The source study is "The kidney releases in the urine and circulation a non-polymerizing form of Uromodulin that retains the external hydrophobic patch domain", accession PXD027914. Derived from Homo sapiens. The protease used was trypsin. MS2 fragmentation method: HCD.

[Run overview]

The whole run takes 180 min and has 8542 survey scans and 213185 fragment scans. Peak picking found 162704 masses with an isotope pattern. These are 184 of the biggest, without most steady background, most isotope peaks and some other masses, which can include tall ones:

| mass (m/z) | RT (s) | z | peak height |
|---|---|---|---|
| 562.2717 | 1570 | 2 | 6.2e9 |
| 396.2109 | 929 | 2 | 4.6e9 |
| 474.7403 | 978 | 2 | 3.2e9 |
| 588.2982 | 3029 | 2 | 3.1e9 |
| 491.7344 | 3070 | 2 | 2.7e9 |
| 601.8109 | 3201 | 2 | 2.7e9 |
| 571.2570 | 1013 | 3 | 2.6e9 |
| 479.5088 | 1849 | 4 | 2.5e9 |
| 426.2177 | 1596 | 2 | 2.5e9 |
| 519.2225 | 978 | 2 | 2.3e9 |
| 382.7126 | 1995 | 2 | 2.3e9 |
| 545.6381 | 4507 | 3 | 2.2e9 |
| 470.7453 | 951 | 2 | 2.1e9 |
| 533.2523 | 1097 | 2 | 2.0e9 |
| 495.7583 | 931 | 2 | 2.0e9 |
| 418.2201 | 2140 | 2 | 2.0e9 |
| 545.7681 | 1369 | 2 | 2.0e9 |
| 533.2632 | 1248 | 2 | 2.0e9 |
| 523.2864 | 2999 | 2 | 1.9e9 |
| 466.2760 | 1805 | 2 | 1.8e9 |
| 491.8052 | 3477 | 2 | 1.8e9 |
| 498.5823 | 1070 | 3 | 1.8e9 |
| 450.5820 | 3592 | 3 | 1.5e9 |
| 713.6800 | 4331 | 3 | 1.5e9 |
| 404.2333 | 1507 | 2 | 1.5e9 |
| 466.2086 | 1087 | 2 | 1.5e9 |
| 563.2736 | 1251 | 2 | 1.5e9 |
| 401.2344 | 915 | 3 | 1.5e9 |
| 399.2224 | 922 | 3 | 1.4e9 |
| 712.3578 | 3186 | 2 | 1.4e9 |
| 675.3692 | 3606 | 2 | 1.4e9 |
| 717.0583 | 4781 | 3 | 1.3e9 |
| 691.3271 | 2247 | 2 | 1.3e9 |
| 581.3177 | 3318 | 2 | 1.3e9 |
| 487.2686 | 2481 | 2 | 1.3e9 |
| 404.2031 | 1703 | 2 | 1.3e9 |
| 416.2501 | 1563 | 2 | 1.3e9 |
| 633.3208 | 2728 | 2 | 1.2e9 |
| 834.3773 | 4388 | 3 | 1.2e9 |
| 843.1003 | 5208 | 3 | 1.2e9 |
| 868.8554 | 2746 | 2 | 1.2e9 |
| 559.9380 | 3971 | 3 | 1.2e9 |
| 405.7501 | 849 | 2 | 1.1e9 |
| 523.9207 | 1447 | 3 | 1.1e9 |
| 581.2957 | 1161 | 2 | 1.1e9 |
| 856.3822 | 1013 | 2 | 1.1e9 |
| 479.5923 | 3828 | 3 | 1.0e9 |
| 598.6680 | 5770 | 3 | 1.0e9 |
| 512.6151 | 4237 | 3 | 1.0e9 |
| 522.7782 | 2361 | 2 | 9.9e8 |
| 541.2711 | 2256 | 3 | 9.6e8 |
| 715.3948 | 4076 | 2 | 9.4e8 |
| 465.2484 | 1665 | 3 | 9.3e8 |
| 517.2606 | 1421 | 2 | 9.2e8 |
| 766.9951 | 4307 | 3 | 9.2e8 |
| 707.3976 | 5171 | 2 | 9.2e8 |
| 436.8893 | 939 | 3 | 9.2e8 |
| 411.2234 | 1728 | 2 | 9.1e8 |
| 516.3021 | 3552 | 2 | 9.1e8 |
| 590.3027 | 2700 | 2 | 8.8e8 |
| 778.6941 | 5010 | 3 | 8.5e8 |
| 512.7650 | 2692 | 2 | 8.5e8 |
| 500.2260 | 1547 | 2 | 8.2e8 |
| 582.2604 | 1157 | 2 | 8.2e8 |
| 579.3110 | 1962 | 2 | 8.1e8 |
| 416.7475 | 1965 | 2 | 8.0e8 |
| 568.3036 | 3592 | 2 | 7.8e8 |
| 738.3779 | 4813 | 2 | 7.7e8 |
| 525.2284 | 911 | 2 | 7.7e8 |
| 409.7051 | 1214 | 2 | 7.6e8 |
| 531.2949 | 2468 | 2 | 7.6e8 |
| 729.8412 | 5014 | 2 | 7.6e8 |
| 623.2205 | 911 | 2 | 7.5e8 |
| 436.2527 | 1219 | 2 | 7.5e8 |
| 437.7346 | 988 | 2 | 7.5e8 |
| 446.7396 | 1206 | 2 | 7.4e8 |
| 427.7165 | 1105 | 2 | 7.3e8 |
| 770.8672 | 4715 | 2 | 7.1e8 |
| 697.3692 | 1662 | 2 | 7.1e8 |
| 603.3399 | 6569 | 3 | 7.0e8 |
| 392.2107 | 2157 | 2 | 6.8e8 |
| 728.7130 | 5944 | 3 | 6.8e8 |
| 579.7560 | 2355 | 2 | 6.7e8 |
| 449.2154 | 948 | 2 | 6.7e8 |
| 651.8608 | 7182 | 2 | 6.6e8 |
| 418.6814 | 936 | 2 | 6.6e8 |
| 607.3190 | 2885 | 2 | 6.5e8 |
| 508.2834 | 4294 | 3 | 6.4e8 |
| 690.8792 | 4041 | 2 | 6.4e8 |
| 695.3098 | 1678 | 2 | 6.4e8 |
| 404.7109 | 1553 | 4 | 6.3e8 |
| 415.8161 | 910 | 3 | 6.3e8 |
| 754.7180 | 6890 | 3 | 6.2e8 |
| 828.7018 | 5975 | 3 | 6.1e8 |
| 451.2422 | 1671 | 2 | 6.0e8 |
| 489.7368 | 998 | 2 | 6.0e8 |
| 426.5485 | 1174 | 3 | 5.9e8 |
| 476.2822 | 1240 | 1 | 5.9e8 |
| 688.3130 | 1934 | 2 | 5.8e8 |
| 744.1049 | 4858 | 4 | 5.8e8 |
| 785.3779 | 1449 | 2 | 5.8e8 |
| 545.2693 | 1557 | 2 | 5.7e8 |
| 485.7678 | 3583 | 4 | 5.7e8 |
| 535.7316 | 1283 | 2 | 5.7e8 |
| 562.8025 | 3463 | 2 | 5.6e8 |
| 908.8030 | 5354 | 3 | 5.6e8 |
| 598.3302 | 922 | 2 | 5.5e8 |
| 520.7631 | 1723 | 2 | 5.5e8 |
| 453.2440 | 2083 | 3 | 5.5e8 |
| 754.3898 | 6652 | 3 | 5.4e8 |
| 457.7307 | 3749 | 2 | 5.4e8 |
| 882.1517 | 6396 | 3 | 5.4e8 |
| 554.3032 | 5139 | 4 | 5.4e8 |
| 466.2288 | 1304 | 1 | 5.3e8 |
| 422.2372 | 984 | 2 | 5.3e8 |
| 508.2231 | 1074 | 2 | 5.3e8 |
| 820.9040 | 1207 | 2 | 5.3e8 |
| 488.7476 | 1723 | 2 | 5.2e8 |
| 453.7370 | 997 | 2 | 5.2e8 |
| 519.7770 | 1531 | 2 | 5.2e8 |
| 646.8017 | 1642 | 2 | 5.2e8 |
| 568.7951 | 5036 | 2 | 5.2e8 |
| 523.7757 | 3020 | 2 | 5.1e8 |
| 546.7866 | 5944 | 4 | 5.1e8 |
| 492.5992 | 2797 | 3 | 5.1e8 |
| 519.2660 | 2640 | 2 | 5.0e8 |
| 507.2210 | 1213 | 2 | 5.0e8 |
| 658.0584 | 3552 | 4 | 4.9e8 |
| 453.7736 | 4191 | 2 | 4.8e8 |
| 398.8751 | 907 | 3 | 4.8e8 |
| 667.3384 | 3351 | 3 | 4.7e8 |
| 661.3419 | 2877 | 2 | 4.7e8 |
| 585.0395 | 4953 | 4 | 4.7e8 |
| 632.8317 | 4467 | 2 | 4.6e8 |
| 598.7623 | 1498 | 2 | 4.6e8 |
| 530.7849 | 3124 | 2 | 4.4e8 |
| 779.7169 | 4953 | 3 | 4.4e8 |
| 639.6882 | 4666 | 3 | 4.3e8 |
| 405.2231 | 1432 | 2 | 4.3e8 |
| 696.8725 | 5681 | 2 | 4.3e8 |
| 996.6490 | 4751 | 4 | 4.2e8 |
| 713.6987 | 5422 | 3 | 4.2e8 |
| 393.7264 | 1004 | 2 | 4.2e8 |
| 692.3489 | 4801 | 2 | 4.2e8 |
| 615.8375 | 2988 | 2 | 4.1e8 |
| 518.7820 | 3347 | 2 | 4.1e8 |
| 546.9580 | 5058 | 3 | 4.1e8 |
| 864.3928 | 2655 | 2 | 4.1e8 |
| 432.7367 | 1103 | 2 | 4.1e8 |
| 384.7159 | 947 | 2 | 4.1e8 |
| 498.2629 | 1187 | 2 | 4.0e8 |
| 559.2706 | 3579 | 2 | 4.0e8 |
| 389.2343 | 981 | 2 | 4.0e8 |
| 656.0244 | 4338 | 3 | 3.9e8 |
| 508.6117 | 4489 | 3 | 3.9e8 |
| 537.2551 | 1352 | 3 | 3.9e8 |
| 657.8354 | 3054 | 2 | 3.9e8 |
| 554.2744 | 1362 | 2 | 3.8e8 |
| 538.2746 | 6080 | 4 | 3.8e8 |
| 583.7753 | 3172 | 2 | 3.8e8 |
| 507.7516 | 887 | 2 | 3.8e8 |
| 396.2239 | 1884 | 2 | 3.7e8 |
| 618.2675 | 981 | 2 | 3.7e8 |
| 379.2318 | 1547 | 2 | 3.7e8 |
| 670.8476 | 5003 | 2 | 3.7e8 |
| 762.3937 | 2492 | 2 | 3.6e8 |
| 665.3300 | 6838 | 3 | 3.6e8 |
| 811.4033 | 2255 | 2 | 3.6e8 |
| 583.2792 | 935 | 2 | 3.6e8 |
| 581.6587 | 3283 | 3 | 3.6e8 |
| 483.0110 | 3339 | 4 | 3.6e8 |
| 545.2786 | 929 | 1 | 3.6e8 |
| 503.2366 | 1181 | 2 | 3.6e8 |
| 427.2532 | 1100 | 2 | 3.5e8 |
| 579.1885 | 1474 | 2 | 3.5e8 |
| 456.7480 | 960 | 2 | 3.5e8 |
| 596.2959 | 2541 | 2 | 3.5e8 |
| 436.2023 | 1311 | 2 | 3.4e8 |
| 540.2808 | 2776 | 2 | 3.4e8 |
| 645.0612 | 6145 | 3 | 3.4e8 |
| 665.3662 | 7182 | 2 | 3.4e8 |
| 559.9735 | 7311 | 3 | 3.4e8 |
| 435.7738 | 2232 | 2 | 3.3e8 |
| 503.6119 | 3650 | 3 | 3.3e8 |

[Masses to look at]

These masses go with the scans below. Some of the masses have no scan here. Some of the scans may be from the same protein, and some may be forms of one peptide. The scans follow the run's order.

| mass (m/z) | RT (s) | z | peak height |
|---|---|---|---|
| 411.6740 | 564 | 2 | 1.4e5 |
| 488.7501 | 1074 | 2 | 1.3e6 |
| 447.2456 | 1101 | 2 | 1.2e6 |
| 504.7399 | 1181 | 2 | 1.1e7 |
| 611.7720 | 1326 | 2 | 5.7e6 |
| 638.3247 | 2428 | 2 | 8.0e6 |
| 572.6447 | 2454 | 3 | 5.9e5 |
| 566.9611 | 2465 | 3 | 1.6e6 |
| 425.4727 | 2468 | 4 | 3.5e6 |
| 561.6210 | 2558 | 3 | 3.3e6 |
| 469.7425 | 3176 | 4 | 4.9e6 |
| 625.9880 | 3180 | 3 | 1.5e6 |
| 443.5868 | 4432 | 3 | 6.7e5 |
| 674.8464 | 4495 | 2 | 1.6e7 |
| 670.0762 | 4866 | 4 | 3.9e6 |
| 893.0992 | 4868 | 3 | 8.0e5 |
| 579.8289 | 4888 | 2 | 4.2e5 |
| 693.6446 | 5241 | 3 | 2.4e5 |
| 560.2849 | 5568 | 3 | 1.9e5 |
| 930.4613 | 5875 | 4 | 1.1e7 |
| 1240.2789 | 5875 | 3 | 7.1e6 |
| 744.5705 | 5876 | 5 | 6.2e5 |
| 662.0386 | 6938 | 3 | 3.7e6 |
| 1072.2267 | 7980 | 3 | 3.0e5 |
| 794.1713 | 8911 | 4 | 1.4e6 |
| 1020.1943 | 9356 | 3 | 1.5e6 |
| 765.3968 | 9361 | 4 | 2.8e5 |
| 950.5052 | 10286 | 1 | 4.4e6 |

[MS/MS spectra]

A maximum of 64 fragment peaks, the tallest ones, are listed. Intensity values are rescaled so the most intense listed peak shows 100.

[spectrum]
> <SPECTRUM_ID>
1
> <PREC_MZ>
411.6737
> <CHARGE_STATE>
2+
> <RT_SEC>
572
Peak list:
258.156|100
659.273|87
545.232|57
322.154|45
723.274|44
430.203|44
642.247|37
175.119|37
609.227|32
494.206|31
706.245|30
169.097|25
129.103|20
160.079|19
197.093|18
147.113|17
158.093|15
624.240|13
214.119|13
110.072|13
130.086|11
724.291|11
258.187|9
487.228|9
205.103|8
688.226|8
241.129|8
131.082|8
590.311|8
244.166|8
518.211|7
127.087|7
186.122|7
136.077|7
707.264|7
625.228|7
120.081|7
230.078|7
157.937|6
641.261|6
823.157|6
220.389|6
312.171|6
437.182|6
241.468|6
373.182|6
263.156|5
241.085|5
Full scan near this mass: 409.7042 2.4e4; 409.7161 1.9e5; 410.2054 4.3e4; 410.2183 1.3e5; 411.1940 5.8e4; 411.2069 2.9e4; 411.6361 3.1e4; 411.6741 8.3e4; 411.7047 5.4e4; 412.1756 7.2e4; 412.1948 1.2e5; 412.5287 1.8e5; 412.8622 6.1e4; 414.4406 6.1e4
Explained peaks: 158.093 -> y1-NH3+, 175.119 -> y1+, 186.122 -> a2+, 197.093 -> b2-NH3+, 214.119 -> b2+, 258.156 -> y2-CH4SO+, 322.154 -> y2+, 373.182 -> y3-CH4SO+, 430.203 -> y4-CH4SO+, 437.182 -> y3+, 494.206 -> y4+, 545.232 -> y5-CH4SO+, 609.227 -> y5+, 659.273 -> y6-CH4SO+, 706.245 -> y6-NH3+, 723.274 -> y6+
Potential peptides:
1) VNDGDM(+15.99)R - 0.99
Protein: Galectin-3-binding protein (LGALS3BP, Q08380)

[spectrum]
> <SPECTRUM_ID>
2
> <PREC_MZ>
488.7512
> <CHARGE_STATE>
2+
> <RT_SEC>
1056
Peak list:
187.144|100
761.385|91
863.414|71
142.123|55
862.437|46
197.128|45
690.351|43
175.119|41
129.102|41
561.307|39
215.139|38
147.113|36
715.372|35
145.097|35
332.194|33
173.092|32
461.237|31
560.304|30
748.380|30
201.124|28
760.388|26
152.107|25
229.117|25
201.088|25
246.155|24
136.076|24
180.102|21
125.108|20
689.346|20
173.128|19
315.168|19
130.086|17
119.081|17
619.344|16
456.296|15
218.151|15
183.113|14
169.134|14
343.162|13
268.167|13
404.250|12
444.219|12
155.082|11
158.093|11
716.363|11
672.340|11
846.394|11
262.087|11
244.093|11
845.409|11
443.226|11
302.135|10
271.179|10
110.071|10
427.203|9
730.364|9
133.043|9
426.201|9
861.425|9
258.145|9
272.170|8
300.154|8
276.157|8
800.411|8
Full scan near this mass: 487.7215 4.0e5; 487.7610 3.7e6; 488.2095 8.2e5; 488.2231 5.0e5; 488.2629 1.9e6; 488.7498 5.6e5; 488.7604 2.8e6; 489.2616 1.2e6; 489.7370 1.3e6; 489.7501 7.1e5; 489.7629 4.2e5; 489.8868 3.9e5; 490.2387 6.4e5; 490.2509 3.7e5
Explained peaks: 129.102 -> y1-H2O+, 130.086 -> y1-NH3+, 147.113 -> y1+, 201.124 -> a2+, 229.117 -> b2+, 404.250 -> y4+, 619.344 -> y6+, 730.364 -> y7-H2O+, 748.380 -> y7+, 845.409 -> y8-H2O+, 846.394 -> y8-NH3+, 863.414 -> y8+
Potential peptides:
1) IDENTGSIK - 0.99
Protein: Desmocollin-2 (DSC2, Q02487)

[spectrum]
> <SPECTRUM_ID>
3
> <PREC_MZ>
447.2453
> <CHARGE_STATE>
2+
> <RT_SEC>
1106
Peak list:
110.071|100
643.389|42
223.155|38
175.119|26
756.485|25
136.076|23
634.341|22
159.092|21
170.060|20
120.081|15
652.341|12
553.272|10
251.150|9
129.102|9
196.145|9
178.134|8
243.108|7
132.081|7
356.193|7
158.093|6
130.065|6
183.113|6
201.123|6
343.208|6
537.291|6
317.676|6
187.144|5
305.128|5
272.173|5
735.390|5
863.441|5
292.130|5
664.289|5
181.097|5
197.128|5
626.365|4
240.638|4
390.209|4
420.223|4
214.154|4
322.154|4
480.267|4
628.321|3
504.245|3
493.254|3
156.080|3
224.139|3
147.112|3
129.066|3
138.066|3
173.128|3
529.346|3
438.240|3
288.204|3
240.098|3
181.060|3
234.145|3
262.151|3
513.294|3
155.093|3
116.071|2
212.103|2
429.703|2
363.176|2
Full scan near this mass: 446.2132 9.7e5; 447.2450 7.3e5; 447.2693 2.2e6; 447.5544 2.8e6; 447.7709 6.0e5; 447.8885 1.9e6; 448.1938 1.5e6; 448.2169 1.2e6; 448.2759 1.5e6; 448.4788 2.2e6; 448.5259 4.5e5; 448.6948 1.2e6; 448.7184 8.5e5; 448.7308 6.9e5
Explained peaks: 136.076 -> imm(Y), 158.093 -> y1-NH3+, 175.119 -> y1+, 214.154 -> a2+, 224.139 -> b2-H2O+, 262.151 -> y2+, 390.209 -> y3+, 438.240 -> prec-H2O++, 553.272 -> y4+, 652.341 -> y5+
Potential peptides:
1) QLVYQSR - 0.85
2) anything else - 0.15
Protein: Galectin-3-binding protein (LGALS3BP, Q08380)

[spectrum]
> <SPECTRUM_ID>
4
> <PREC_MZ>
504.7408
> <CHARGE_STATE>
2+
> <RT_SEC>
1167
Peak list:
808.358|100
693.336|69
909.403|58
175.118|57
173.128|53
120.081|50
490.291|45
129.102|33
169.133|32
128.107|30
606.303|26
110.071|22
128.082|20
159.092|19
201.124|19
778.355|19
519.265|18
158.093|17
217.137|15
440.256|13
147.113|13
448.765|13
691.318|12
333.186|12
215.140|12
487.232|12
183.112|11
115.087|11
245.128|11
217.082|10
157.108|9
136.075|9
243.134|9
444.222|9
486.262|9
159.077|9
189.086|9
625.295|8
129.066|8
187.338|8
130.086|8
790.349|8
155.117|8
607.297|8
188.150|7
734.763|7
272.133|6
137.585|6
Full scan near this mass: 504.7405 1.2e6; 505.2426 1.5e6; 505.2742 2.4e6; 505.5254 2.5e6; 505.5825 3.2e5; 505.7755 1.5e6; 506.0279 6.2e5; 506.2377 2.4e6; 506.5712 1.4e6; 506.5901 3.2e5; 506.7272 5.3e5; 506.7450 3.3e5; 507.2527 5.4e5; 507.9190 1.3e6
Explained peaks: 157.108 -> y1-H2O+, 158.093 -> y1-NH3+, 159.077 -> internal-SA, 159.092 -> imm(W), 173.128 -> a2+, 175.118 -> y1+, 183.112 -> b2-H2O+, 189.086 -> internal-TD-CO, 201.124 -> b2+, 217.082 -> internal-TD, 333.186 -> y3+, 519.265 -> y4+, 606.303 -> y5+, 693.336 -> y6+, 790.349 -> y7-H2O+, 808.358 -> y7+, 909.403 -> y8+
Potential peptides:
1) VTDSSWSAR - 0.99
Protein: Galectin-3-binding protein (LGALS3BP, Q08380)

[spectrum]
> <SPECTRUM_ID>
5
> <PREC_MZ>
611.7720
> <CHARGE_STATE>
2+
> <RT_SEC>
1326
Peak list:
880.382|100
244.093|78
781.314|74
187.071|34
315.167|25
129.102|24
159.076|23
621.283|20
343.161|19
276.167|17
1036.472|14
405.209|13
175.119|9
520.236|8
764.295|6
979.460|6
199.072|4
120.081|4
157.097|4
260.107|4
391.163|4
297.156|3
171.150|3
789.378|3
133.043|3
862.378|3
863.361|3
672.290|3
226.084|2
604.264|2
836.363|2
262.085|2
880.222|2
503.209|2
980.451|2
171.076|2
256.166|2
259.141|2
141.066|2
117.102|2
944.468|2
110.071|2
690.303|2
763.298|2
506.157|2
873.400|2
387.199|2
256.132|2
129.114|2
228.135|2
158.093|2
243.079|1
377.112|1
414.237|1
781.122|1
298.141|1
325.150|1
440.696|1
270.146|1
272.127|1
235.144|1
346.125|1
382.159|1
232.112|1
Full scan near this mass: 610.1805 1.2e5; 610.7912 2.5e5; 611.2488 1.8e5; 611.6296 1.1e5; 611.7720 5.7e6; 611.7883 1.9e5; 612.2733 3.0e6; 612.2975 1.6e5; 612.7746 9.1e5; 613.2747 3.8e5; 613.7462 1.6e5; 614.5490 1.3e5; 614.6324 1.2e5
Explained peaks: 129.102 -> internal-GV-CO, 129.114 -> imm(R), 133.043 -> imm(C(cam)), 157.097 -> internal-GV, 158.093 -> y1-NH3+, 159.076 -> a2+, 175.119 -> y1+, 187.071 -> b2+, 226.084 -> b3-H2O+, 228.135 -> internal-AGV, 232.112 -> internal-VC(+57.02)-CO, 244.093 -> b3+, 256.166 -> internal-GVV, 259.141 -> y2-NH3+, 260.107 -> internal-VC(+57.02), 262.085 -> internal-C(+57.02)T, 276.167 -> y2+, 315.167 -> a4+, 325.150 -> b4-H2O+, 343.161 -> b4+, 346.125 -> internal-TN(+0.98)E, 377.112 -> internal-C(+57.02)TN(+0.98), 382.159 -> y6-H2O++, 387.199 -> y3-H2O+, 391.163 -> y6++, 405.209 -> y3+, 440.696 -> y7++, 503.209 -> y4-NH3+, 506.157 -> internal-C(+57.02)TN(+0.98)E, 520.236 -> y4+, 621.283 -> y5+, 763.298 -> y6-H2O+, 764.295 -> y6-NH3+, 781.314 -> y6+, 862.378 -> y7-H2O+, 863.361 -> y7-NH3+, 880.382 -> y7+, 979.460 -> y8+, 1036.472 -> y9+
Potential peptides:
1) DAGVVC(+57.02)TN(+0.98)ETR - 0.99
Protein: Galectin-3-binding protein (LGALS3BP, Q08380)

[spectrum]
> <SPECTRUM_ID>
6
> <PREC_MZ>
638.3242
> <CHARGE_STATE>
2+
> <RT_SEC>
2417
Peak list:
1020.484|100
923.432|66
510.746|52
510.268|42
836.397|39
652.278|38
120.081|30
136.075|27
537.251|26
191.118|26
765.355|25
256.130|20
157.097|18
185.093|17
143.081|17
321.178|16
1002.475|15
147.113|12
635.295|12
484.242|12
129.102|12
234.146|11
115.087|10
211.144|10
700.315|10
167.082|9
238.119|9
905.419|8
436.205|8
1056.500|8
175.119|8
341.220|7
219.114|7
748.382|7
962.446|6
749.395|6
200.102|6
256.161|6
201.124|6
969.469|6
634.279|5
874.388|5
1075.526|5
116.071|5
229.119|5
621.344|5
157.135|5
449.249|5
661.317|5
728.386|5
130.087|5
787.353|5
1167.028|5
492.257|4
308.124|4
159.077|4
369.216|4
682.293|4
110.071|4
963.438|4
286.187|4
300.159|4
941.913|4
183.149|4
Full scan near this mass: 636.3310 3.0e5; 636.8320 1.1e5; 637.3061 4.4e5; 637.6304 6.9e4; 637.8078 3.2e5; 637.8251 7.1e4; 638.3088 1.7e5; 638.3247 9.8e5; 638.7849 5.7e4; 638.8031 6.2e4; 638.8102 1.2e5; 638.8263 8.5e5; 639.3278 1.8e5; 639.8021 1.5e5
Explained peaks: 115.087 -> a2+, 129.102 -> y1-H2O+, 130.087 -> y1-NH3+, 143.081 -> b2+, 147.113 -> y1+, 157.097 -> internal-PS-CO, 159.077 -> internal-SA, 167.082 -> internal-PS-H2O, 183.149 -> internal-IP-CO, 185.093 -> internal-PS, 201.124 -> internal-LD-CO, 211.144 -> internal-IP, 229.119 -> internal-LD, 234.146 -> y2+, 238.119 -> internal-PSA-H2O, 256.130 -> internal-PSA, 256.161 -> b3+, 321.178 -> y3+, 369.216 -> internal-AIPS, 436.205 -> y4+, 484.242 -> internal-PSALD, 510.746 -> y10++, 537.251 -> y5+, 652.278 -> y6+, 765.355 -> y7+, 836.397 -> y8+, 905.419 -> y9-H2O+, 923.432 -> y9+, 1002.475 -> y10-H2O+, 1020.484 -> y10+
Potential peptides:
1) AAIPSALDTN(+0.98)SSK - 0.99
Protein: Galectin-3-binding protein (LGALS3BP, Q08380)

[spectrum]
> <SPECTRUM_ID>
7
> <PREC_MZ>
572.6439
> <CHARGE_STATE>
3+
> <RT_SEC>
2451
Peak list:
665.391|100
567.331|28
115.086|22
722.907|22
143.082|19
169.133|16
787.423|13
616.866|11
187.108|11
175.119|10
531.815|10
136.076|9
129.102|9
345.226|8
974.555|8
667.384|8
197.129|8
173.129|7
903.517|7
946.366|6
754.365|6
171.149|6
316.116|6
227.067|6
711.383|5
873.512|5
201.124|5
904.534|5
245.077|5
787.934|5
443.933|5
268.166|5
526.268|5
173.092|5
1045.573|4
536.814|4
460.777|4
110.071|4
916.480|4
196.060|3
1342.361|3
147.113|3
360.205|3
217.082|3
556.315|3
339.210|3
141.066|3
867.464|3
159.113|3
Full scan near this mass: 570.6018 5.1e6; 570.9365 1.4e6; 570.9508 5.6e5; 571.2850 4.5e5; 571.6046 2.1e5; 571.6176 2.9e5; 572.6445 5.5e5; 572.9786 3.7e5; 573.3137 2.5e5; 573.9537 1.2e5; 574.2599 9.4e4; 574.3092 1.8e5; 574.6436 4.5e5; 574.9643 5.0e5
Explained peaks: 115.086 -> a2+, 143.082 -> b2+, 169.133 -> internal-PV-CO, 175.119 -> y1+, 197.129 -> internal-PV, 217.082 -> internal-ED-CO, 227.067 -> internal-ED-H2O, 245.077 -> internal-ED, 268.166 -> internal-PVA, 316.116 -> internal-AED, 360.205 -> y4+, 460.777 -> y9++, 531.815 -> y11++, 567.331 -> y12++, 616.866 -> y13++, 665.391 -> y14++, 667.384 -> y7+, 722.907 -> y15++, 787.423 -> y16++, 903.517 -> y9-NH3+, 974.555 -> y10-NH3+
Potential peptides:
1) AAEDPVAAAPRPLPAGGR - 0.99
Protein: Alpha-L-iduronidase (IDUA, P35475)

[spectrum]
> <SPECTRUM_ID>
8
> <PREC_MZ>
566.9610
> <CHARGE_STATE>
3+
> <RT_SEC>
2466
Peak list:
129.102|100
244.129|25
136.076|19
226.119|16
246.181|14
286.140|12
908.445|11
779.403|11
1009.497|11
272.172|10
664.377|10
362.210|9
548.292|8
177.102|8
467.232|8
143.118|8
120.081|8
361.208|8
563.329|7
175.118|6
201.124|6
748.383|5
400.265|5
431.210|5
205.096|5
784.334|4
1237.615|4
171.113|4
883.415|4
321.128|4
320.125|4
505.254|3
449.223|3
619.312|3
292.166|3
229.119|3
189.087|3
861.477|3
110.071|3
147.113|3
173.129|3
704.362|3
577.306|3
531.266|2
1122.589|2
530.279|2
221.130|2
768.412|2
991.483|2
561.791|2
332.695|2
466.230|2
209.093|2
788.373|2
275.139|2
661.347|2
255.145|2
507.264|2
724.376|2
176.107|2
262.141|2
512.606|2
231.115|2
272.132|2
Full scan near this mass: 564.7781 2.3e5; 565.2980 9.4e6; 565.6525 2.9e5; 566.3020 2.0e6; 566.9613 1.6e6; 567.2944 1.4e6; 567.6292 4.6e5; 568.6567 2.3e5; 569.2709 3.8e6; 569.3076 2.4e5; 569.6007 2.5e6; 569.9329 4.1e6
Explained peaks: 136.076 -> imm(Y), 175.118 -> y1+, 255.145 -> y2-NH3+, 272.172 -> y2+, 275.139 -> b2-NH3+, 286.140 -> internal-GLN(+0.98), 292.166 -> b2+, 332.695 -> y5++, 400.265 -> y3+, 505.254 -> y8++, 512.606 -> y13+++, 561.791 -> y9++, 563.329 -> y4+, 577.306 -> b5+, 619.312 -> y10++, 664.377 -> y5+, 704.362 -> y12++, 768.412 -> y13++, 779.403 -> y6+, 908.445 -> y7+, 991.483 -> y8-H2O+, 1009.497 -> y8+, 1122.589 -> y9+, 1237.615 -> y10+
Potential peptides:
1) YKGLN(+0.98)LTEDTYKPR - 0.99
Protein: Galectin-3-binding protein (LGALS3BP, Q08380)

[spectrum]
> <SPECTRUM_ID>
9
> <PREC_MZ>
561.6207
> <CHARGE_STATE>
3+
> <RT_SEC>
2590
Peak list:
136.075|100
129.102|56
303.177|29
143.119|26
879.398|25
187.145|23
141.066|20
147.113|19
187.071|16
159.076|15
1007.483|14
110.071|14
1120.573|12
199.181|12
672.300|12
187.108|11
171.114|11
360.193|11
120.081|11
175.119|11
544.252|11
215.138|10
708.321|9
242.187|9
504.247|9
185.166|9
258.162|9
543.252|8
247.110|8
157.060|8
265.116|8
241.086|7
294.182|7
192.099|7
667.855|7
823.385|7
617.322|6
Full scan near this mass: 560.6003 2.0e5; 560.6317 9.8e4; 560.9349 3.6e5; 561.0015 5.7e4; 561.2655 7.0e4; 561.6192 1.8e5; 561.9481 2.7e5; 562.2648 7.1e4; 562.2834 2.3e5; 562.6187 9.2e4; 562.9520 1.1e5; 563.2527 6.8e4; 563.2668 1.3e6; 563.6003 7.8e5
Explained peaks: 120.081 -> imm(F), 129.102 -> y1-H2O+, 136.075 -> imm(Y), 147.113 -> y1+, 294.182 -> y2+, 504.247 -> y9++, 617.322 -> y11++, 667.855 -> y12++, 708.321 -> y6+, 879.398 -> y8+, 1007.483 -> y9+, 1120.573 -> y10+
Potential peptides:
1) ANYTILKGNENGNFK - 0.99
Protein: Desmocollin-2 (DSC2, Q02487)

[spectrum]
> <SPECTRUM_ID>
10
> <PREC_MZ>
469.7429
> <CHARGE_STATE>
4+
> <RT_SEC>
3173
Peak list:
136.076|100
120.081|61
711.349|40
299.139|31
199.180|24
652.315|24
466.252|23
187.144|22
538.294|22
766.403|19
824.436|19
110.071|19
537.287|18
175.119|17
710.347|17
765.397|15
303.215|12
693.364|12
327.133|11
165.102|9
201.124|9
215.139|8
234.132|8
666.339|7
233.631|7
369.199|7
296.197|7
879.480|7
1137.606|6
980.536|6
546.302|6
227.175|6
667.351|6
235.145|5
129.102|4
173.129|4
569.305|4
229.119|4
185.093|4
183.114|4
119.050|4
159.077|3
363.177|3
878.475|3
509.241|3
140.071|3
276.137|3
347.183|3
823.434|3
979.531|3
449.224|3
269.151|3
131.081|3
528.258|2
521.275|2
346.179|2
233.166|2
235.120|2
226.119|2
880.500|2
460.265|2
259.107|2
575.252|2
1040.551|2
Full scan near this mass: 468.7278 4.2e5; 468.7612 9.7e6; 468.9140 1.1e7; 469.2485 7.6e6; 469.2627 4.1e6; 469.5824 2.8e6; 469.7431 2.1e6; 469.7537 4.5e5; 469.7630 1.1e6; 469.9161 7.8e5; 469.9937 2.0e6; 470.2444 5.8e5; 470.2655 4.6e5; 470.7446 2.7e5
Explained peaks: 110.071 -> imm(H), 120.081 -> imm(F), 175.119 -> y1+, 259.107 -> b2-NH3+, 276.137 -> b2+, 303.215 -> y2+, 347.183 -> y5++, 363.177 -> internal-PQH, 546.302 -> y4+, 569.305 -> y9++, 693.364 -> y5+, 1040.551 -> y8+, 1137.606 -> y9+
Potential peptides:
1) FQTPQHPSFLFQDKR - 0.90
Protein: Galectin-3-binding protein (LGALS3BP, Q08380)

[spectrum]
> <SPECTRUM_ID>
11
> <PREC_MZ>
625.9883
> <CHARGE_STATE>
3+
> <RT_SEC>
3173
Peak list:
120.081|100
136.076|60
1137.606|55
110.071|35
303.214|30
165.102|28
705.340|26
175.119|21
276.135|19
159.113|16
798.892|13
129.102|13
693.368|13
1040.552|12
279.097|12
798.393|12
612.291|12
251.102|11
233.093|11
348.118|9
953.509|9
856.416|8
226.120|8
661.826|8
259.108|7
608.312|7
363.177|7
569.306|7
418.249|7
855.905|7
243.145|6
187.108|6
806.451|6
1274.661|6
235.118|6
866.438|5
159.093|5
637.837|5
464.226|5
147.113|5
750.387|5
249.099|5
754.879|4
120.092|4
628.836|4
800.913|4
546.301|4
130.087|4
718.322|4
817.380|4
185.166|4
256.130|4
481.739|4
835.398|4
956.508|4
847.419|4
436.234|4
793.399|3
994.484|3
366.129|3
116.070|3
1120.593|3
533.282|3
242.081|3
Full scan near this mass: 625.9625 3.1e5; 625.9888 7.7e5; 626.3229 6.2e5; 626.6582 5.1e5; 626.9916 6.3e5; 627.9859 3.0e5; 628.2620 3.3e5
Same neutral mass as scan 10, in a different charge state and at about the same time. The peaks in common include that scan's b2+, y1+, y2+, y4+, y5+, y8+, y9+ and y9++.
Explained peaks: 110.071 -> imm(H), 120.081 -> imm(F), 175.119 -> y1+, 226.120 -> internal-PQ, 235.118 -> internal-HP, 259.108 -> b2-NH3+, 276.135 -> b2+, 303.214 -> y2+, 363.177 -> internal-PQH, 464.226 -> internal-TPQH, 546.301 -> y4+, 569.306 -> y9++, 628.836 -> y10-H2O++, 637.837 -> y10++, 693.368 -> y5+, 750.387 -> y12++, 800.913 -> y13++, 806.451 -> y6+, 1040.552 -> y8+, 1137.606 -> y9+, 1274.661 -> y10+
Potential peptides:
1) FQTPQHPSFLFQDKR - 0.99
Protein: Galectin-3-binding protein (LGALS3BP, Q08380)

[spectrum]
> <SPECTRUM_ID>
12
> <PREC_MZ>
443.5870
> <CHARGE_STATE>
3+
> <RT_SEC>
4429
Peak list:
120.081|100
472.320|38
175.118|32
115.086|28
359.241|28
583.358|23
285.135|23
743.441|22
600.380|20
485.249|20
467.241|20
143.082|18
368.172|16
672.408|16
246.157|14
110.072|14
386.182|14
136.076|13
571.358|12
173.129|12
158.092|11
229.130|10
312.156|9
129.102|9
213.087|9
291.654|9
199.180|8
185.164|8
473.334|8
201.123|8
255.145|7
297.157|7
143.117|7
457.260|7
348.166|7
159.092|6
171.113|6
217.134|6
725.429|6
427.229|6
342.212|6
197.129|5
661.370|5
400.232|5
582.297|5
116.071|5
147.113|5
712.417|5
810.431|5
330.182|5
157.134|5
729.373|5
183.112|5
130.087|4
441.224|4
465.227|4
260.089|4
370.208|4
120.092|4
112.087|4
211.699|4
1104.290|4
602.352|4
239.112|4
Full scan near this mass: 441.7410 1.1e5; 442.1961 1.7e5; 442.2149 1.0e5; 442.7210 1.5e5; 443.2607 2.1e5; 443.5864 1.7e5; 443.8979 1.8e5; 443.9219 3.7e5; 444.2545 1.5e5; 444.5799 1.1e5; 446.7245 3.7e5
Explained peaks: 110.072 -> imm(H), 112.087 -> imm(R-NH3), 120.081 -> imm(F), 158.092 -> y1-NH3+, 173.129 -> internal-TV-CO, 175.118 -> y1+, 183.112 -> internal-TV-H2O, 197.129 -> internal-VP, 201.123 -> internal-TV, 229.130 -> y2-NH3+, 239.112 -> internal-HT, 246.157 -> y2+, 285.135 -> b2+, 291.654 -> b5++, 342.212 -> y3-NH3+, 359.241 -> y3+, 368.172 -> b3-H2O+, 386.182 -> b3+, 467.241 -> b4-H2O+, 472.320 -> y4+, 485.249 -> b4+, 582.297 -> b5+, 583.358 -> y5-NH3+, 600.380 -> y5+, 729.373 -> b6+
Potential peptides:
1) FHTVPFQLLAR - 0.99
Protein: Galectin-3-binding protein (LGALS3BP, Q08380)

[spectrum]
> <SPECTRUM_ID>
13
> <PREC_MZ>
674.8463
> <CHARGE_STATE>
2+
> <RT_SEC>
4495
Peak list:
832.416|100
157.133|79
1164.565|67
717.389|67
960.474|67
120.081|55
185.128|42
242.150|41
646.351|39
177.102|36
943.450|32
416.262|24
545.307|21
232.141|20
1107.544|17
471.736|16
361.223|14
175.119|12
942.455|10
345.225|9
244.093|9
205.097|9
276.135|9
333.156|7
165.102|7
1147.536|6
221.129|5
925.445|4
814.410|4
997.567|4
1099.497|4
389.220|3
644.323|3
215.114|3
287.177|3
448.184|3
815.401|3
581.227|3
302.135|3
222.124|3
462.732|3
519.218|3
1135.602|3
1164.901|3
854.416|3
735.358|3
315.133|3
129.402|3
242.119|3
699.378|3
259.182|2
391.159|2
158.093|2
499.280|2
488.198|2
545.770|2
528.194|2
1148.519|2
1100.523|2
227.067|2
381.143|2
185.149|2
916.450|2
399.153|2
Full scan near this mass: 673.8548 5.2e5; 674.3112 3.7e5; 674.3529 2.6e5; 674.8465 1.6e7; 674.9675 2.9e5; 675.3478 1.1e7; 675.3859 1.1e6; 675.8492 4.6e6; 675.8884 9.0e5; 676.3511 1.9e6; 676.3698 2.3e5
Explained peaks: 120.081 -> imm(F), 157.133 -> a2+, 158.093 -> y1-NH3+, 175.119 -> y1+, 177.102 -> internal-GF-CO, 185.128 -> b2+, 205.097 -> internal-GF, 215.114 -> y2-NH3+, 232.141 -> y2+, 242.150 -> b3+, 244.093 -> internal-EN, 302.135 -> internal-ATQ(+0.98), 345.225 -> y3+, 361.223 -> a4+, 389.220 -> b4+, 391.159 -> internal-FEN, 416.262 -> y4+, 448.184 -> internal-GFEN, 471.736 -> y9-H2O++, 545.307 -> y5+, 646.351 -> y6+, 699.378 -> y7-H2O+, 717.389 -> y7+, 814.410 -> y8-NH3+, 942.455 -> y9-H2O+, 943.450 -> y9-NH3+, 960.474 -> y9+, 1100.523 -> b11-NH3+, 1107.544 -> y10+, 1147.536 -> y11-NH3+, 1164.565 -> y11+
Potential peptides:
1) ALGFENATQ(+0.98)ALGR - 0.99
Protein: Galectin-3-binding protein (LGALS3BP, Q08380)

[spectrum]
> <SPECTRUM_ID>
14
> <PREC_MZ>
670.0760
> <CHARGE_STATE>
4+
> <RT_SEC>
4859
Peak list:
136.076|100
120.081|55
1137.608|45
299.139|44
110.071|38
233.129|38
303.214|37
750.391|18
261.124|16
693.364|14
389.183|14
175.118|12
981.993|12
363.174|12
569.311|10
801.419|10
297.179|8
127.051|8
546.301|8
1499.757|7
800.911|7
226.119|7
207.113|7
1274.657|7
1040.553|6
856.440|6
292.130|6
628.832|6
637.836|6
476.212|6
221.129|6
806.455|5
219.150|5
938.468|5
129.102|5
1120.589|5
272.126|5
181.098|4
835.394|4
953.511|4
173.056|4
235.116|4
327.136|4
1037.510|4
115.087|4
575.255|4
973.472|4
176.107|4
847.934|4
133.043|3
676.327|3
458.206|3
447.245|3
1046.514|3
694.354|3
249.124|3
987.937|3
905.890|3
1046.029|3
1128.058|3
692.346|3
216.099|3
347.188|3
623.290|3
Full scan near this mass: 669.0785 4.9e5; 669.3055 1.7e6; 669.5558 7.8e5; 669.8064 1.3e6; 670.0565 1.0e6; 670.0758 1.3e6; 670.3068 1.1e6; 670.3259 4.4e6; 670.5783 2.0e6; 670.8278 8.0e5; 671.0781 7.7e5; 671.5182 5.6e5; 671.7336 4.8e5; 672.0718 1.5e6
Compared with scan 11, this peptide measures about 801.33 Da heavier. The peaks in common include scan 11's y6+, y8+, y9+, y9++, y10+, y10++, y12++ and y13++.
Explained peaks: 110.071 -> imm(H), 120.081 -> imm(F), 136.076 -> imm(Y), 175.118 -> y1+, 216.099 -> internal-QS, 226.119 -> internal-PQ, 233.129 -> internal-YP-CO, 261.124 -> internal-YP, 292.130 -> internal-YQ, 299.139 -> a2+, 303.214 -> y2+, 327.136 -> b2+, 347.188 -> y5++, 389.183 -> internal-PYQ, 476.212 -> internal-PYQS, 546.301 -> y4+, 569.311 -> y9++, 628.832 -> y10-H2O++, 637.836 -> y10++, 693.364 -> y5+, 750.391 -> y12++, 800.911 -> y13++, 801.419 -> y13++ 13C, 806.455 -> y6+, 856.440 -> y14-NH3++, 938.468 -> y15++, 953.511 -> y7+, 973.472 -> y16-NH3++, 981.993 -> y16++, 1037.510 -> y17-NH3++, 1040.553 -> y8+, 1046.029 -> y17++, 1120.589 -> y9-NH3+, 1137.608 -> y9+, 1274.657 -> y10+, 1499.757 -> y12+
Potential peptides:
1) YYPYQSFQTPQHPSFLFQDKR - 0.99
Protein: Galectin-3-binding protein (LGALS3BP, Q08380)

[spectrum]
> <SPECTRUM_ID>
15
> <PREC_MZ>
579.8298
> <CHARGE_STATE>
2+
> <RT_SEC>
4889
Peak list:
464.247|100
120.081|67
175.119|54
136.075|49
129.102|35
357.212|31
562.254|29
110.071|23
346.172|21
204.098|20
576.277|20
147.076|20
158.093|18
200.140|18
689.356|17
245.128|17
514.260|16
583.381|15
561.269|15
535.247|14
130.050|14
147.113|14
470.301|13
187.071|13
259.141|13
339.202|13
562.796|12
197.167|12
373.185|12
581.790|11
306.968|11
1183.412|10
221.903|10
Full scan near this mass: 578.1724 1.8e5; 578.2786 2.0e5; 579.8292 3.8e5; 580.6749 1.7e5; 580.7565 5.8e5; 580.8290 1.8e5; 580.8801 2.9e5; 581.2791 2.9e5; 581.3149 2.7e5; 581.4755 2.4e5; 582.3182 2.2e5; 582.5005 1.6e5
Explained peaks: 120.081 -> imm(F), 130.050 -> y1-NH3+, 147.076 -> y1+, 187.071 -> y2-NH3+, 204.098 -> y2+, 339.202 -> b3-H2O+, 357.212 -> b3+, 373.185 -> internal-PFQ, 470.301 -> b4+, 576.277 -> y5+, 583.381 -> b5+, 689.356 -> y6+
Potential peptides:
1) KDILLPFQGQ - 0.99
Protein: Carboxypeptidase M (CPM, P14384)

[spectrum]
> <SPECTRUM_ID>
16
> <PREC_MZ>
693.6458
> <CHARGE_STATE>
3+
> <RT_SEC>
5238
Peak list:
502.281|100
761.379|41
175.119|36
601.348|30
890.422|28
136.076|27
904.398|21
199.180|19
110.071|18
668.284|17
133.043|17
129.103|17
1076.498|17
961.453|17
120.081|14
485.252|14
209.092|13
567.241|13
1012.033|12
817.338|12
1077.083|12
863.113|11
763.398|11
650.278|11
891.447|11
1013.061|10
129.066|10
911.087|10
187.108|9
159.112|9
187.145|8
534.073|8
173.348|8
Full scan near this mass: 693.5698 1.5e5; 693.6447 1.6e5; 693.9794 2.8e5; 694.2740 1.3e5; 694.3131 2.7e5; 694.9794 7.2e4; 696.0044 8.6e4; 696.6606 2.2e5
Explained peaks: 133.043 -> imm(C(cam)), 159.112 -> internal-SV-CO, 175.119 -> y1+, 187.108 -> internal-SV, 209.092 -> b2-H2O+, 485.252 -> y4-NH3+, 502.281 -> y4+, 567.241 -> b6-H2O+, 601.348 -> y5+, 668.284 -> b7-H2O+, 761.379 -> y6+, 817.338 -> b8+, 890.422 -> y7+, 961.453 -> y8+
Potential peptides:
1) EPGSN(+0.98)VTMSVDAEC(+57.02)VPMVR - 0.90
Protein: Galectin-3-binding protein (LGALS3BP, Q08380)

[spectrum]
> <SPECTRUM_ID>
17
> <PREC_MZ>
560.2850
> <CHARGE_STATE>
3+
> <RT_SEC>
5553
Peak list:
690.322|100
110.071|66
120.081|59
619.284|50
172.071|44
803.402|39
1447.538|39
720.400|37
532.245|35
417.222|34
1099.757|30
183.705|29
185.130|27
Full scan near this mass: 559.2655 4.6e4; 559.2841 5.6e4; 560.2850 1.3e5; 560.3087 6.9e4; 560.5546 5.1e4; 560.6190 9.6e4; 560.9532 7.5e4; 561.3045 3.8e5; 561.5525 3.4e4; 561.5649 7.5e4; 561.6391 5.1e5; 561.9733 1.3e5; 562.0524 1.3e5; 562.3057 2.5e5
Explained peaks: 172.071 -> b2+, 185.130 -> internal-LA, 417.222 -> y4+, 532.245 -> y5+, 619.284 -> y6+, 690.322 -> y7+, 803.402 -> y8+
Potential peptides:
1) NGIYN(+0.98)ITVLASDQGGR - 0.60
2) N(+0.98)GIYNITVLASDQGGR - 0.30
Protein: Desmocollin-2 (DSC2, Q02487)

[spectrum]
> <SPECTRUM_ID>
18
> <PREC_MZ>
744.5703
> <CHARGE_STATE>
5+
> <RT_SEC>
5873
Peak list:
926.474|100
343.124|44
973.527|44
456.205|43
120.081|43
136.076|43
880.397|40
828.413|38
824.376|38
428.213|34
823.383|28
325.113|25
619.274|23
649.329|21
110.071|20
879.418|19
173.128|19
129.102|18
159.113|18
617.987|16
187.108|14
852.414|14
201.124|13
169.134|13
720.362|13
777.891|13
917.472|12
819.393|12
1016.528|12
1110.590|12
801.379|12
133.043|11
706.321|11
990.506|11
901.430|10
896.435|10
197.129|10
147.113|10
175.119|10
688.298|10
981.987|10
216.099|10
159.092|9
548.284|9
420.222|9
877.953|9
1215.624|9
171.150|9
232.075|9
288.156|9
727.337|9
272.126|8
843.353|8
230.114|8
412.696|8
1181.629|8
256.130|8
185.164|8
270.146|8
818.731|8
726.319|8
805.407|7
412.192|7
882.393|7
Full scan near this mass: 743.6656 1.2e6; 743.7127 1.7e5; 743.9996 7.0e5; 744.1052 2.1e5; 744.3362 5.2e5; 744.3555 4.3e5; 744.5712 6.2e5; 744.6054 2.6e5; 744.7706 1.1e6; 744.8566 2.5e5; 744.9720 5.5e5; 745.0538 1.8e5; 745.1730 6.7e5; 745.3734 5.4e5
Explained peaks: 110.071 -> imm(H), 129.102 -> y1-H2O+, 133.043 -> imm(C(cam)), 136.076 -> imm(Y), 147.113 -> y1+, 159.113 -> internal-SV-CO, 169.134 -> internal-PV-CO, 173.128 -> internal-SL-CO, 187.108 -> internal-SV, 197.129 -> internal-PV, 201.124 -> internal-SL, 216.099 -> internal-SQ, 270.146 -> internal-PAT, 288.156 -> internal-SLS, 325.113 -> b4-H2O+, 343.124 -> b4+, 428.213 -> a5+, 456.205 -> b5+, 617.987 -> y17+++, 619.274 -> b6+, 688.298 -> b7-H2O+, 777.891 -> y14++, 801.379 -> b8-H2O+, 819.393 -> b8+, 828.413 -> y15++, 877.953 -> y16++, 917.472 -> y17-H2O++, 926.474 -> y17++, 973.527 -> y9+, 981.987 -> y18-NH3++, 990.506 -> y18++, 1110.590 -> y10+, 1181.629 -> y11+
Potential peptides:
1) (-17.03)-QSSGLYSLSSVVSVTSSSQPVTC(+57.02)NVAHPATNTKVDK - 0.90

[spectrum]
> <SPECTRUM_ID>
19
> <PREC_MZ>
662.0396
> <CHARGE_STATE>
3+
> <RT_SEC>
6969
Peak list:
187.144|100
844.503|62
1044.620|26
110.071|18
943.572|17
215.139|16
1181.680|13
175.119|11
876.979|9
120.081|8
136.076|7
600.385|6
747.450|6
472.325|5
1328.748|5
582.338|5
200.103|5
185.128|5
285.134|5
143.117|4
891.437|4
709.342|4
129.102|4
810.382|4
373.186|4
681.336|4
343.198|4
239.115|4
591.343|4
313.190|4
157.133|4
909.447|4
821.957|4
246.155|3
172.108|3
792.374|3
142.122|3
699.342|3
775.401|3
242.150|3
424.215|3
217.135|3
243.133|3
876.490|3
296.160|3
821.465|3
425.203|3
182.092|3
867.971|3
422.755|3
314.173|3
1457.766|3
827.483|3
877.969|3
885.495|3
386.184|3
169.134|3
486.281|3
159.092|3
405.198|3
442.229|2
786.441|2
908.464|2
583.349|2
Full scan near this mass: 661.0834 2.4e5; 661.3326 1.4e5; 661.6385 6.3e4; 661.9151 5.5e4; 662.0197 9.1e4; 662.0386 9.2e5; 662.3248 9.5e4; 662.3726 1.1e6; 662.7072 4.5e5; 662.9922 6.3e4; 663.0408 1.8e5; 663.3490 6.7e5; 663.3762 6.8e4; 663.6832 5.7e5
Compared with scan 12, this peptide measures about 655.36 Da heavier. Shared peaks include scan 12's y1+, y2+, y4+ and y5+.
Explained peaks: 110.071 -> imm(H), 120.081 -> imm(F), 157.133 -> internal-AL-CO, 172.108 -> internal-QA-CO, 175.119 -> y1+, 185.128 -> internal-AL, 187.144 -> a2+, 200.103 -> internal-QA, 215.139 -> b2+, 239.115 -> internal-HT, 242.150 -> internal-LQ, 243.133 -> internal-LE, 246.155 -> y2+, 285.134 -> internal-FH, 296.160 -> internal-ALE-H2O, 313.190 -> internal-LQA, 314.173 -> internal-ALE, 343.198 -> b3+, 373.186 -> internal-PFQ, 386.184 -> internal-FHT, 422.755 -> y7++, 442.229 -> internal-QALE, 472.325 -> y4+, 582.338 -> y10-H2O++, 591.343 -> y10++, 600.385 -> y5+, 747.450 -> y6+, 821.465 -> y14++, 827.483 -> y7-NH3+, 844.503 -> y7+, 876.490 -> y15-H2O++, 876.979 -> y15-NH3++, 885.495 -> y15++, 943.572 -> y8+, 1044.620 -> y9+, 1181.680 -> y10+, 1328.748 -> y11+
Potential peptides:
1) TLQALEFHTVPFQLLAR - 0.99
Protein: Galectin-3-binding protein (LGALS3BP, Q08380)

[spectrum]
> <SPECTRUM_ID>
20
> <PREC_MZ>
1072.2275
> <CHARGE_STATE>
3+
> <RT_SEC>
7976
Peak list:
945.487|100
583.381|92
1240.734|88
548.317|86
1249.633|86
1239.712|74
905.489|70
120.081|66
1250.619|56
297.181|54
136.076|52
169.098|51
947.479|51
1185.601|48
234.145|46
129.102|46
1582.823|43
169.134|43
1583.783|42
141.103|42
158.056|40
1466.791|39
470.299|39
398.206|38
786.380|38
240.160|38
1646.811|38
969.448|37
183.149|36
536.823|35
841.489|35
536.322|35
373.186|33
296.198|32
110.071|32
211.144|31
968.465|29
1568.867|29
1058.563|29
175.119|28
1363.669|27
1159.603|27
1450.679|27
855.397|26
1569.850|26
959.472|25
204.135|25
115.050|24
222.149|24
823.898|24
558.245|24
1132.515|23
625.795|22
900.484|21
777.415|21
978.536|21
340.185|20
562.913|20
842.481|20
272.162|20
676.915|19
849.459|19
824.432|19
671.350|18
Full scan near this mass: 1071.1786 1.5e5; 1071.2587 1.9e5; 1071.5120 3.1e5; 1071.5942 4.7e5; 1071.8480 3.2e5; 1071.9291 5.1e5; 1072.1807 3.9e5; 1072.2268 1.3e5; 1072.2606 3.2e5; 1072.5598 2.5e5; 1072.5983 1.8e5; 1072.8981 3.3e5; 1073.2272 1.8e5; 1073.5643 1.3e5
Explained peaks: 120.081 -> imm(F), 136.076 -> imm(Y), 175.119 -> y1+, 340.185 -> b3-NH3+, 373.186 -> internal-PFQ, 398.206 -> internal-PVSN, 470.299 -> b4+, 548.317 -> y4+, 583.381 -> b5+, 671.350 -> internal-PFQGQL, 823.898 -> y14++, 841.489 -> y7-CH4SO+, 905.489 -> y7+, 1185.601 -> y21-H2O++, 1363.669 -> y11+, 1450.679 -> y12+, 1568.867 -> b14+, 1646.811 -> y14+
Potential peptides:
1) KDILLPFQGQLDSIPVSNPSC(+57.02)PM(+15.99)IPLYR - 0.90
Protein: Carboxypeptidase M (CPM, P14384)

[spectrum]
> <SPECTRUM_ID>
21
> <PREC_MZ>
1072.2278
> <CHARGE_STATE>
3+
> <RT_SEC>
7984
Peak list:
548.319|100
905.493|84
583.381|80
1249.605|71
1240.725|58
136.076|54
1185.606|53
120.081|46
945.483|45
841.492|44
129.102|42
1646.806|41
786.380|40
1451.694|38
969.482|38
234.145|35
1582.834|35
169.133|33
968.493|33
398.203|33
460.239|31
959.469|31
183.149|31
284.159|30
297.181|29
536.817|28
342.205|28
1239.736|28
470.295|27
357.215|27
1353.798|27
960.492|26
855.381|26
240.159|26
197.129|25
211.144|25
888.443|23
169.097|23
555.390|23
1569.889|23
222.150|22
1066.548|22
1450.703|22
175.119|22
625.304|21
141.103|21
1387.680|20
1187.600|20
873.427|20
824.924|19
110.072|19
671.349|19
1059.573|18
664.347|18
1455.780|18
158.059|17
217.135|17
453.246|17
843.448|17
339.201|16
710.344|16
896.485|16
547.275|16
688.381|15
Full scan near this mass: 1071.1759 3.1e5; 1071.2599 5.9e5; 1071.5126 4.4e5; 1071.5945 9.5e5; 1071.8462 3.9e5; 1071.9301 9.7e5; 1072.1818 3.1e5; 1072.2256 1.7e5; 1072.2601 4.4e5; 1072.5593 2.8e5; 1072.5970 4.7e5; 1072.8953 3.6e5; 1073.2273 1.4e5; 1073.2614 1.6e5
Same precursor as scan 20 and at about the same time. Shared peaks include scan 20's b4+, b5+, y1+, y4+, y7+, y12+ and y14+.
Explained peaks: 120.081 -> imm(F), 136.076 -> imm(Y), 175.119 -> y1+, 284.159 -> internal-PVS, 339.201 -> b3-H2O+, 357.215 -> b3+, 398.203 -> internal-PVSN, 453.246 -> y7++, 470.295 -> b4+, 548.319 -> y4+, 555.390 -> a5+, 583.381 -> b5+, 625.304 -> y10++, 671.349 -> internal-PFQGQL, 841.492 -> y7-CH4SO+, 905.493 -> y7+, 1066.548 -> prec-NH3+++, 1185.606 -> y10-CH4SO+, 1249.605 -> y10+, 1450.703 -> y12+, 1451.694 -> y12+ 13C, 1455.780 -> b13+, 1646.806 -> y14+
Potential peptides:
1) KDILLPFQGQLDSIPVSNPSC(+57.02)PM(+15.99)IPLYR - 0.90
Protein: Carboxypeptidase M (CPM, P14384)

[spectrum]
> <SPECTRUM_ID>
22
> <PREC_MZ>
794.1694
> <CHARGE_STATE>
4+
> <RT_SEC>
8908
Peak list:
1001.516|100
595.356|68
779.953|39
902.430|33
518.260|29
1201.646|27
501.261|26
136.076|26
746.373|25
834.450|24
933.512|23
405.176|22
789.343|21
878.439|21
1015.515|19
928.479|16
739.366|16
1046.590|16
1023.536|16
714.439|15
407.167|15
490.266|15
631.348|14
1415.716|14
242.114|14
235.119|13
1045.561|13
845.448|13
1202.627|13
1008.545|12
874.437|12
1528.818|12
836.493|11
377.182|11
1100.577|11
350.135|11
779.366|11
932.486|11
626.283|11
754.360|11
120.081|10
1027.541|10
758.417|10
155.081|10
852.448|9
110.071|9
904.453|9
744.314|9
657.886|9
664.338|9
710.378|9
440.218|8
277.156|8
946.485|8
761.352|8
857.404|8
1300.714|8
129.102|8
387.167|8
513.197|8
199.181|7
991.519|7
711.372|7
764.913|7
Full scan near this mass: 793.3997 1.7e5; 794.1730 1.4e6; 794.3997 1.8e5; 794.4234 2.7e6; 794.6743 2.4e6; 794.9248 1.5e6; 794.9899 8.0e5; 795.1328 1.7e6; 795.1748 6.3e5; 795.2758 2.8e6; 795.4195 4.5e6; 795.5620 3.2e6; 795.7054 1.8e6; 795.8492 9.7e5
Explained peaks: 110.071 -> imm(H), 129.102 -> y1-H2O+, 136.076 -> imm(Y), 155.081 -> internal-PG, 235.119 -> internal-PH, 242.114 -> internal-PGS, 277.156 -> internal-YL, 350.135 -> b3+, 405.176 -> internal-PGSY, 407.167 -> internal-PGHD, 440.218 -> internal-YYL, 501.261 -> y9++, 513.197 -> b4+, 518.260 -> internal-PGSYI, 595.356 -> y5+, 631.348 -> internal-PGSYII, 710.378 -> y6+, 761.352 -> a6+, 764.913 -> y14++, 789.343 -> b6+, 874.437 -> a7+, 902.430 -> b7+, 904.453 -> y8+, 946.485 -> y17++, 1001.516 -> y9+, 1015.515 -> b8+, 1023.536 -> y19++, 1100.577 -> y10+, 1201.646 -> y11+, 1300.714 -> y12+, 1415.716 -> y13+, 1528.818 -> y14+
Potential peptides:
1) YGEYYLLLLPGSYIIN(+0.98)VTVPGHDPHITK - 0.95
Protein: Carboxypeptidase M (CPM, P14384)

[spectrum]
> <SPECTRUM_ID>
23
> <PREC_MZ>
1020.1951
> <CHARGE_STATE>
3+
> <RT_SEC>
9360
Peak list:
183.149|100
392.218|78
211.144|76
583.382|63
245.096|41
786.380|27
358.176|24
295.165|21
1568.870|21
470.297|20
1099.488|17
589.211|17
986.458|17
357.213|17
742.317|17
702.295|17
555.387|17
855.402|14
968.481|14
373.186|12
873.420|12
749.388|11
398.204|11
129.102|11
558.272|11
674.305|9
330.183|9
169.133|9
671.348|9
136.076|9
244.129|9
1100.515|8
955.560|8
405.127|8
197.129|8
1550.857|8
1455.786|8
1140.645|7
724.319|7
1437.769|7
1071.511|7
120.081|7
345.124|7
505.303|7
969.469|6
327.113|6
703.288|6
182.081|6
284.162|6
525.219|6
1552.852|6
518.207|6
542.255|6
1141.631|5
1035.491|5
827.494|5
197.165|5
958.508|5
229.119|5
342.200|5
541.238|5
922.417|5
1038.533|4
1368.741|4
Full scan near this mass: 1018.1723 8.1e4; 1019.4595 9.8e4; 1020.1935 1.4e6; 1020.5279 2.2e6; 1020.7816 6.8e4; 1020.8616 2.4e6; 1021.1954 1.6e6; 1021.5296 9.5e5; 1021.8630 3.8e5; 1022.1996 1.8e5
Compared with scan 20, the neutral mass is about 156.10 Da lighter. Recurring here: that scan's b4+, b5+ and b14+. Shifted by that mass: scan 20's y4+ to 392.218 (y3+ here), y7+ to 749.388 (y6+ here).
Explained peaks: 120.081 -> imm(F), 136.076 -> imm(Y), 182.081 -> y1+, 244.129 -> b2+, 284.162 -> internal-PVS, 295.165 -> y2+, 327.113 -> internal-PSC(+57.02)-H2O, 342.200 -> internal-DIL, 345.124 -> internal-PSC(+57.02), 357.213 -> b3+, 373.186 -> internal-PFQ, 392.218 -> y3+, 398.204 -> internal-PVSN, 405.127 -> internal-C(+57.02)PM(+15.99), 470.297 -> b4+, 505.303 -> y4+, 518.207 -> internal-C(+57.02)PM(+15.99)I, 555.387 -> a5+, 583.382 -> b5+, 589.211 -> internal-PSC(+57.02)PM(+15.99), 671.348 -> internal-PFQGQL, 702.295 -> internal-PSC(+57.02)PM(+15.99)I, 749.388 -> y6+, 827.494 -> b7+, 955.560 -> b8+, 1140.645 -> b10+, 1368.741 -> b12+, 1437.769 -> b13-H2O+, 1455.786 -> b13+, 1550.857 -> b14-H2O+, 1568.870 -> b14+
Potential peptides:
1) KDILLPFQGQLDSIPVSNPSC(+57.02)PM(+15.99)IPLY - 0.85
2) KDILLPFQGQLDSIPVSNPSC(+57.02)P(+15.99)MIPLY - 0.10
Protein: Carboxypeptidase M (CPM, P14384)

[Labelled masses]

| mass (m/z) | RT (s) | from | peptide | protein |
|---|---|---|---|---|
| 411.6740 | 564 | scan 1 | VNDGDM(+15.99)R | LGALS3BP |
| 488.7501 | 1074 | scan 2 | IDENTGSIK | DSC2 |
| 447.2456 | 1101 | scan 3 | QLVYQSR | LGALS3BP |
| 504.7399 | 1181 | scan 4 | VTDSSWSAR | LGALS3BP |
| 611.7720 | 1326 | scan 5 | DAGVVC(+57.02)TN(+0.98)ETR | LGALS3BP |
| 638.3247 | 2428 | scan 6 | AAIPSALDTN(+0.98)SSK | LGALS3BP |
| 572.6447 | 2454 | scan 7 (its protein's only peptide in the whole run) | AAEDPVAAAPRPLPAGGR | IDUA (rests on one peptide) |
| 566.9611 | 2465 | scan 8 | YKGLN(+0.98)LTEDTYKPR | LGALS3BP |
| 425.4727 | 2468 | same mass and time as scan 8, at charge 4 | YKGLN(+0.98)LTEDTYKPR | LGALS3BP |
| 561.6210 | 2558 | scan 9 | ANYTILKGNENGNFK | DSC2 |
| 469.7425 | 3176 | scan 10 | FQTPQHPSFLFQDKR | LGALS3BP |
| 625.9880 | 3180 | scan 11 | FQTPQHPSFLFQDKR | LGALS3BP |
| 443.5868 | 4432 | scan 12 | FHTVPFQLLAR | LGALS3BP |
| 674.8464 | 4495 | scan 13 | ALGFENATQ(+0.98)ALGR | LGALS3BP |
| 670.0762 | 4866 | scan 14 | YYPYQSFQTPQHPSFLFQDKR | LGALS3BP |
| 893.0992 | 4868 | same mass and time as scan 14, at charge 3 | YYPYQSFQTPQHPSFLFQDKR | LGALS3BP |
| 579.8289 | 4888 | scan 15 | KDILLPFQGQ | CPM |
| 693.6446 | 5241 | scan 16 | EPGSN(+0.98)VTMSVDAEC(+57.02)VPMVR | LGALS3BP |
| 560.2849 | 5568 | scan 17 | NGIYN(+0.98)ITVLASDQGGR (uncertain) | DSC2 |
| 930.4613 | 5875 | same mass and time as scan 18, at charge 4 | (-17.03)-QSSGLYSLSSVVSVTSSSQPVTC(+57.02)NVAHPATNTKVDK | - |
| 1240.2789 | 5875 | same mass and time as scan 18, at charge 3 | (-17.03)-QSSGLYSLSSVVSVTSSSQPVTC(+57.02)NVAHPATNTKVDK | - |
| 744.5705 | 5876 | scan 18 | (-17.03)-QSSGLYSLSSVVSVTSSSQPVTC(+57.02)NVAHPATNTKVDK | - |
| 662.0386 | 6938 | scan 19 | TLQALEFHTVPFQLLAR | LGALS3BP |
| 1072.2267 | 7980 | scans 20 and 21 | KDILLPFQGQLDSIPVSNPSC(+57.02)PM(+15.99)IPLYR | CPM |
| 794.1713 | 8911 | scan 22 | YGEYYLLLLPGSYIIN(+0.98)VTVPGHDPHITK | CPM |
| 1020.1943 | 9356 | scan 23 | KDILLPFQGQLDSIPVSNPSC(+57.02)PM(+15.99)IPLY (site uncertain) | CPM |
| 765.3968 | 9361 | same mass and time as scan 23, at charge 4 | KDILLPFQGQLDSIPVSNPSC(+57.02)PM(+15.99)IPLY (site uncertain) | CPM |
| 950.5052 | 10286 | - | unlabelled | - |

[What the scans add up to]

- Scans 1, 3, 4, 5, 6, 8, 10, 11, 12, 13, 14, 16 and 19: 12 peptides of Galectin-3-binding protein (LGALS3BP, Q08380). These scans cover residues 19-25, 64-76, 118-128, 188-206, 377-407, 418-426, 429-435, 455-475 and 542-554 of its 585 residues.
- Scans 2, 9 and 17: 3 peptides of Desmocollin-2 (DSC2, Q02487). These scans cover residues 391-405, 520-528 and 542-557 of its 901 residues.
- Scans 15, 20, 21, 22 and 23: 4 peptides of Carboxypeptidase M (CPM, P14384). These scans cover residues 348-375 and 390-417 of its 443 residues.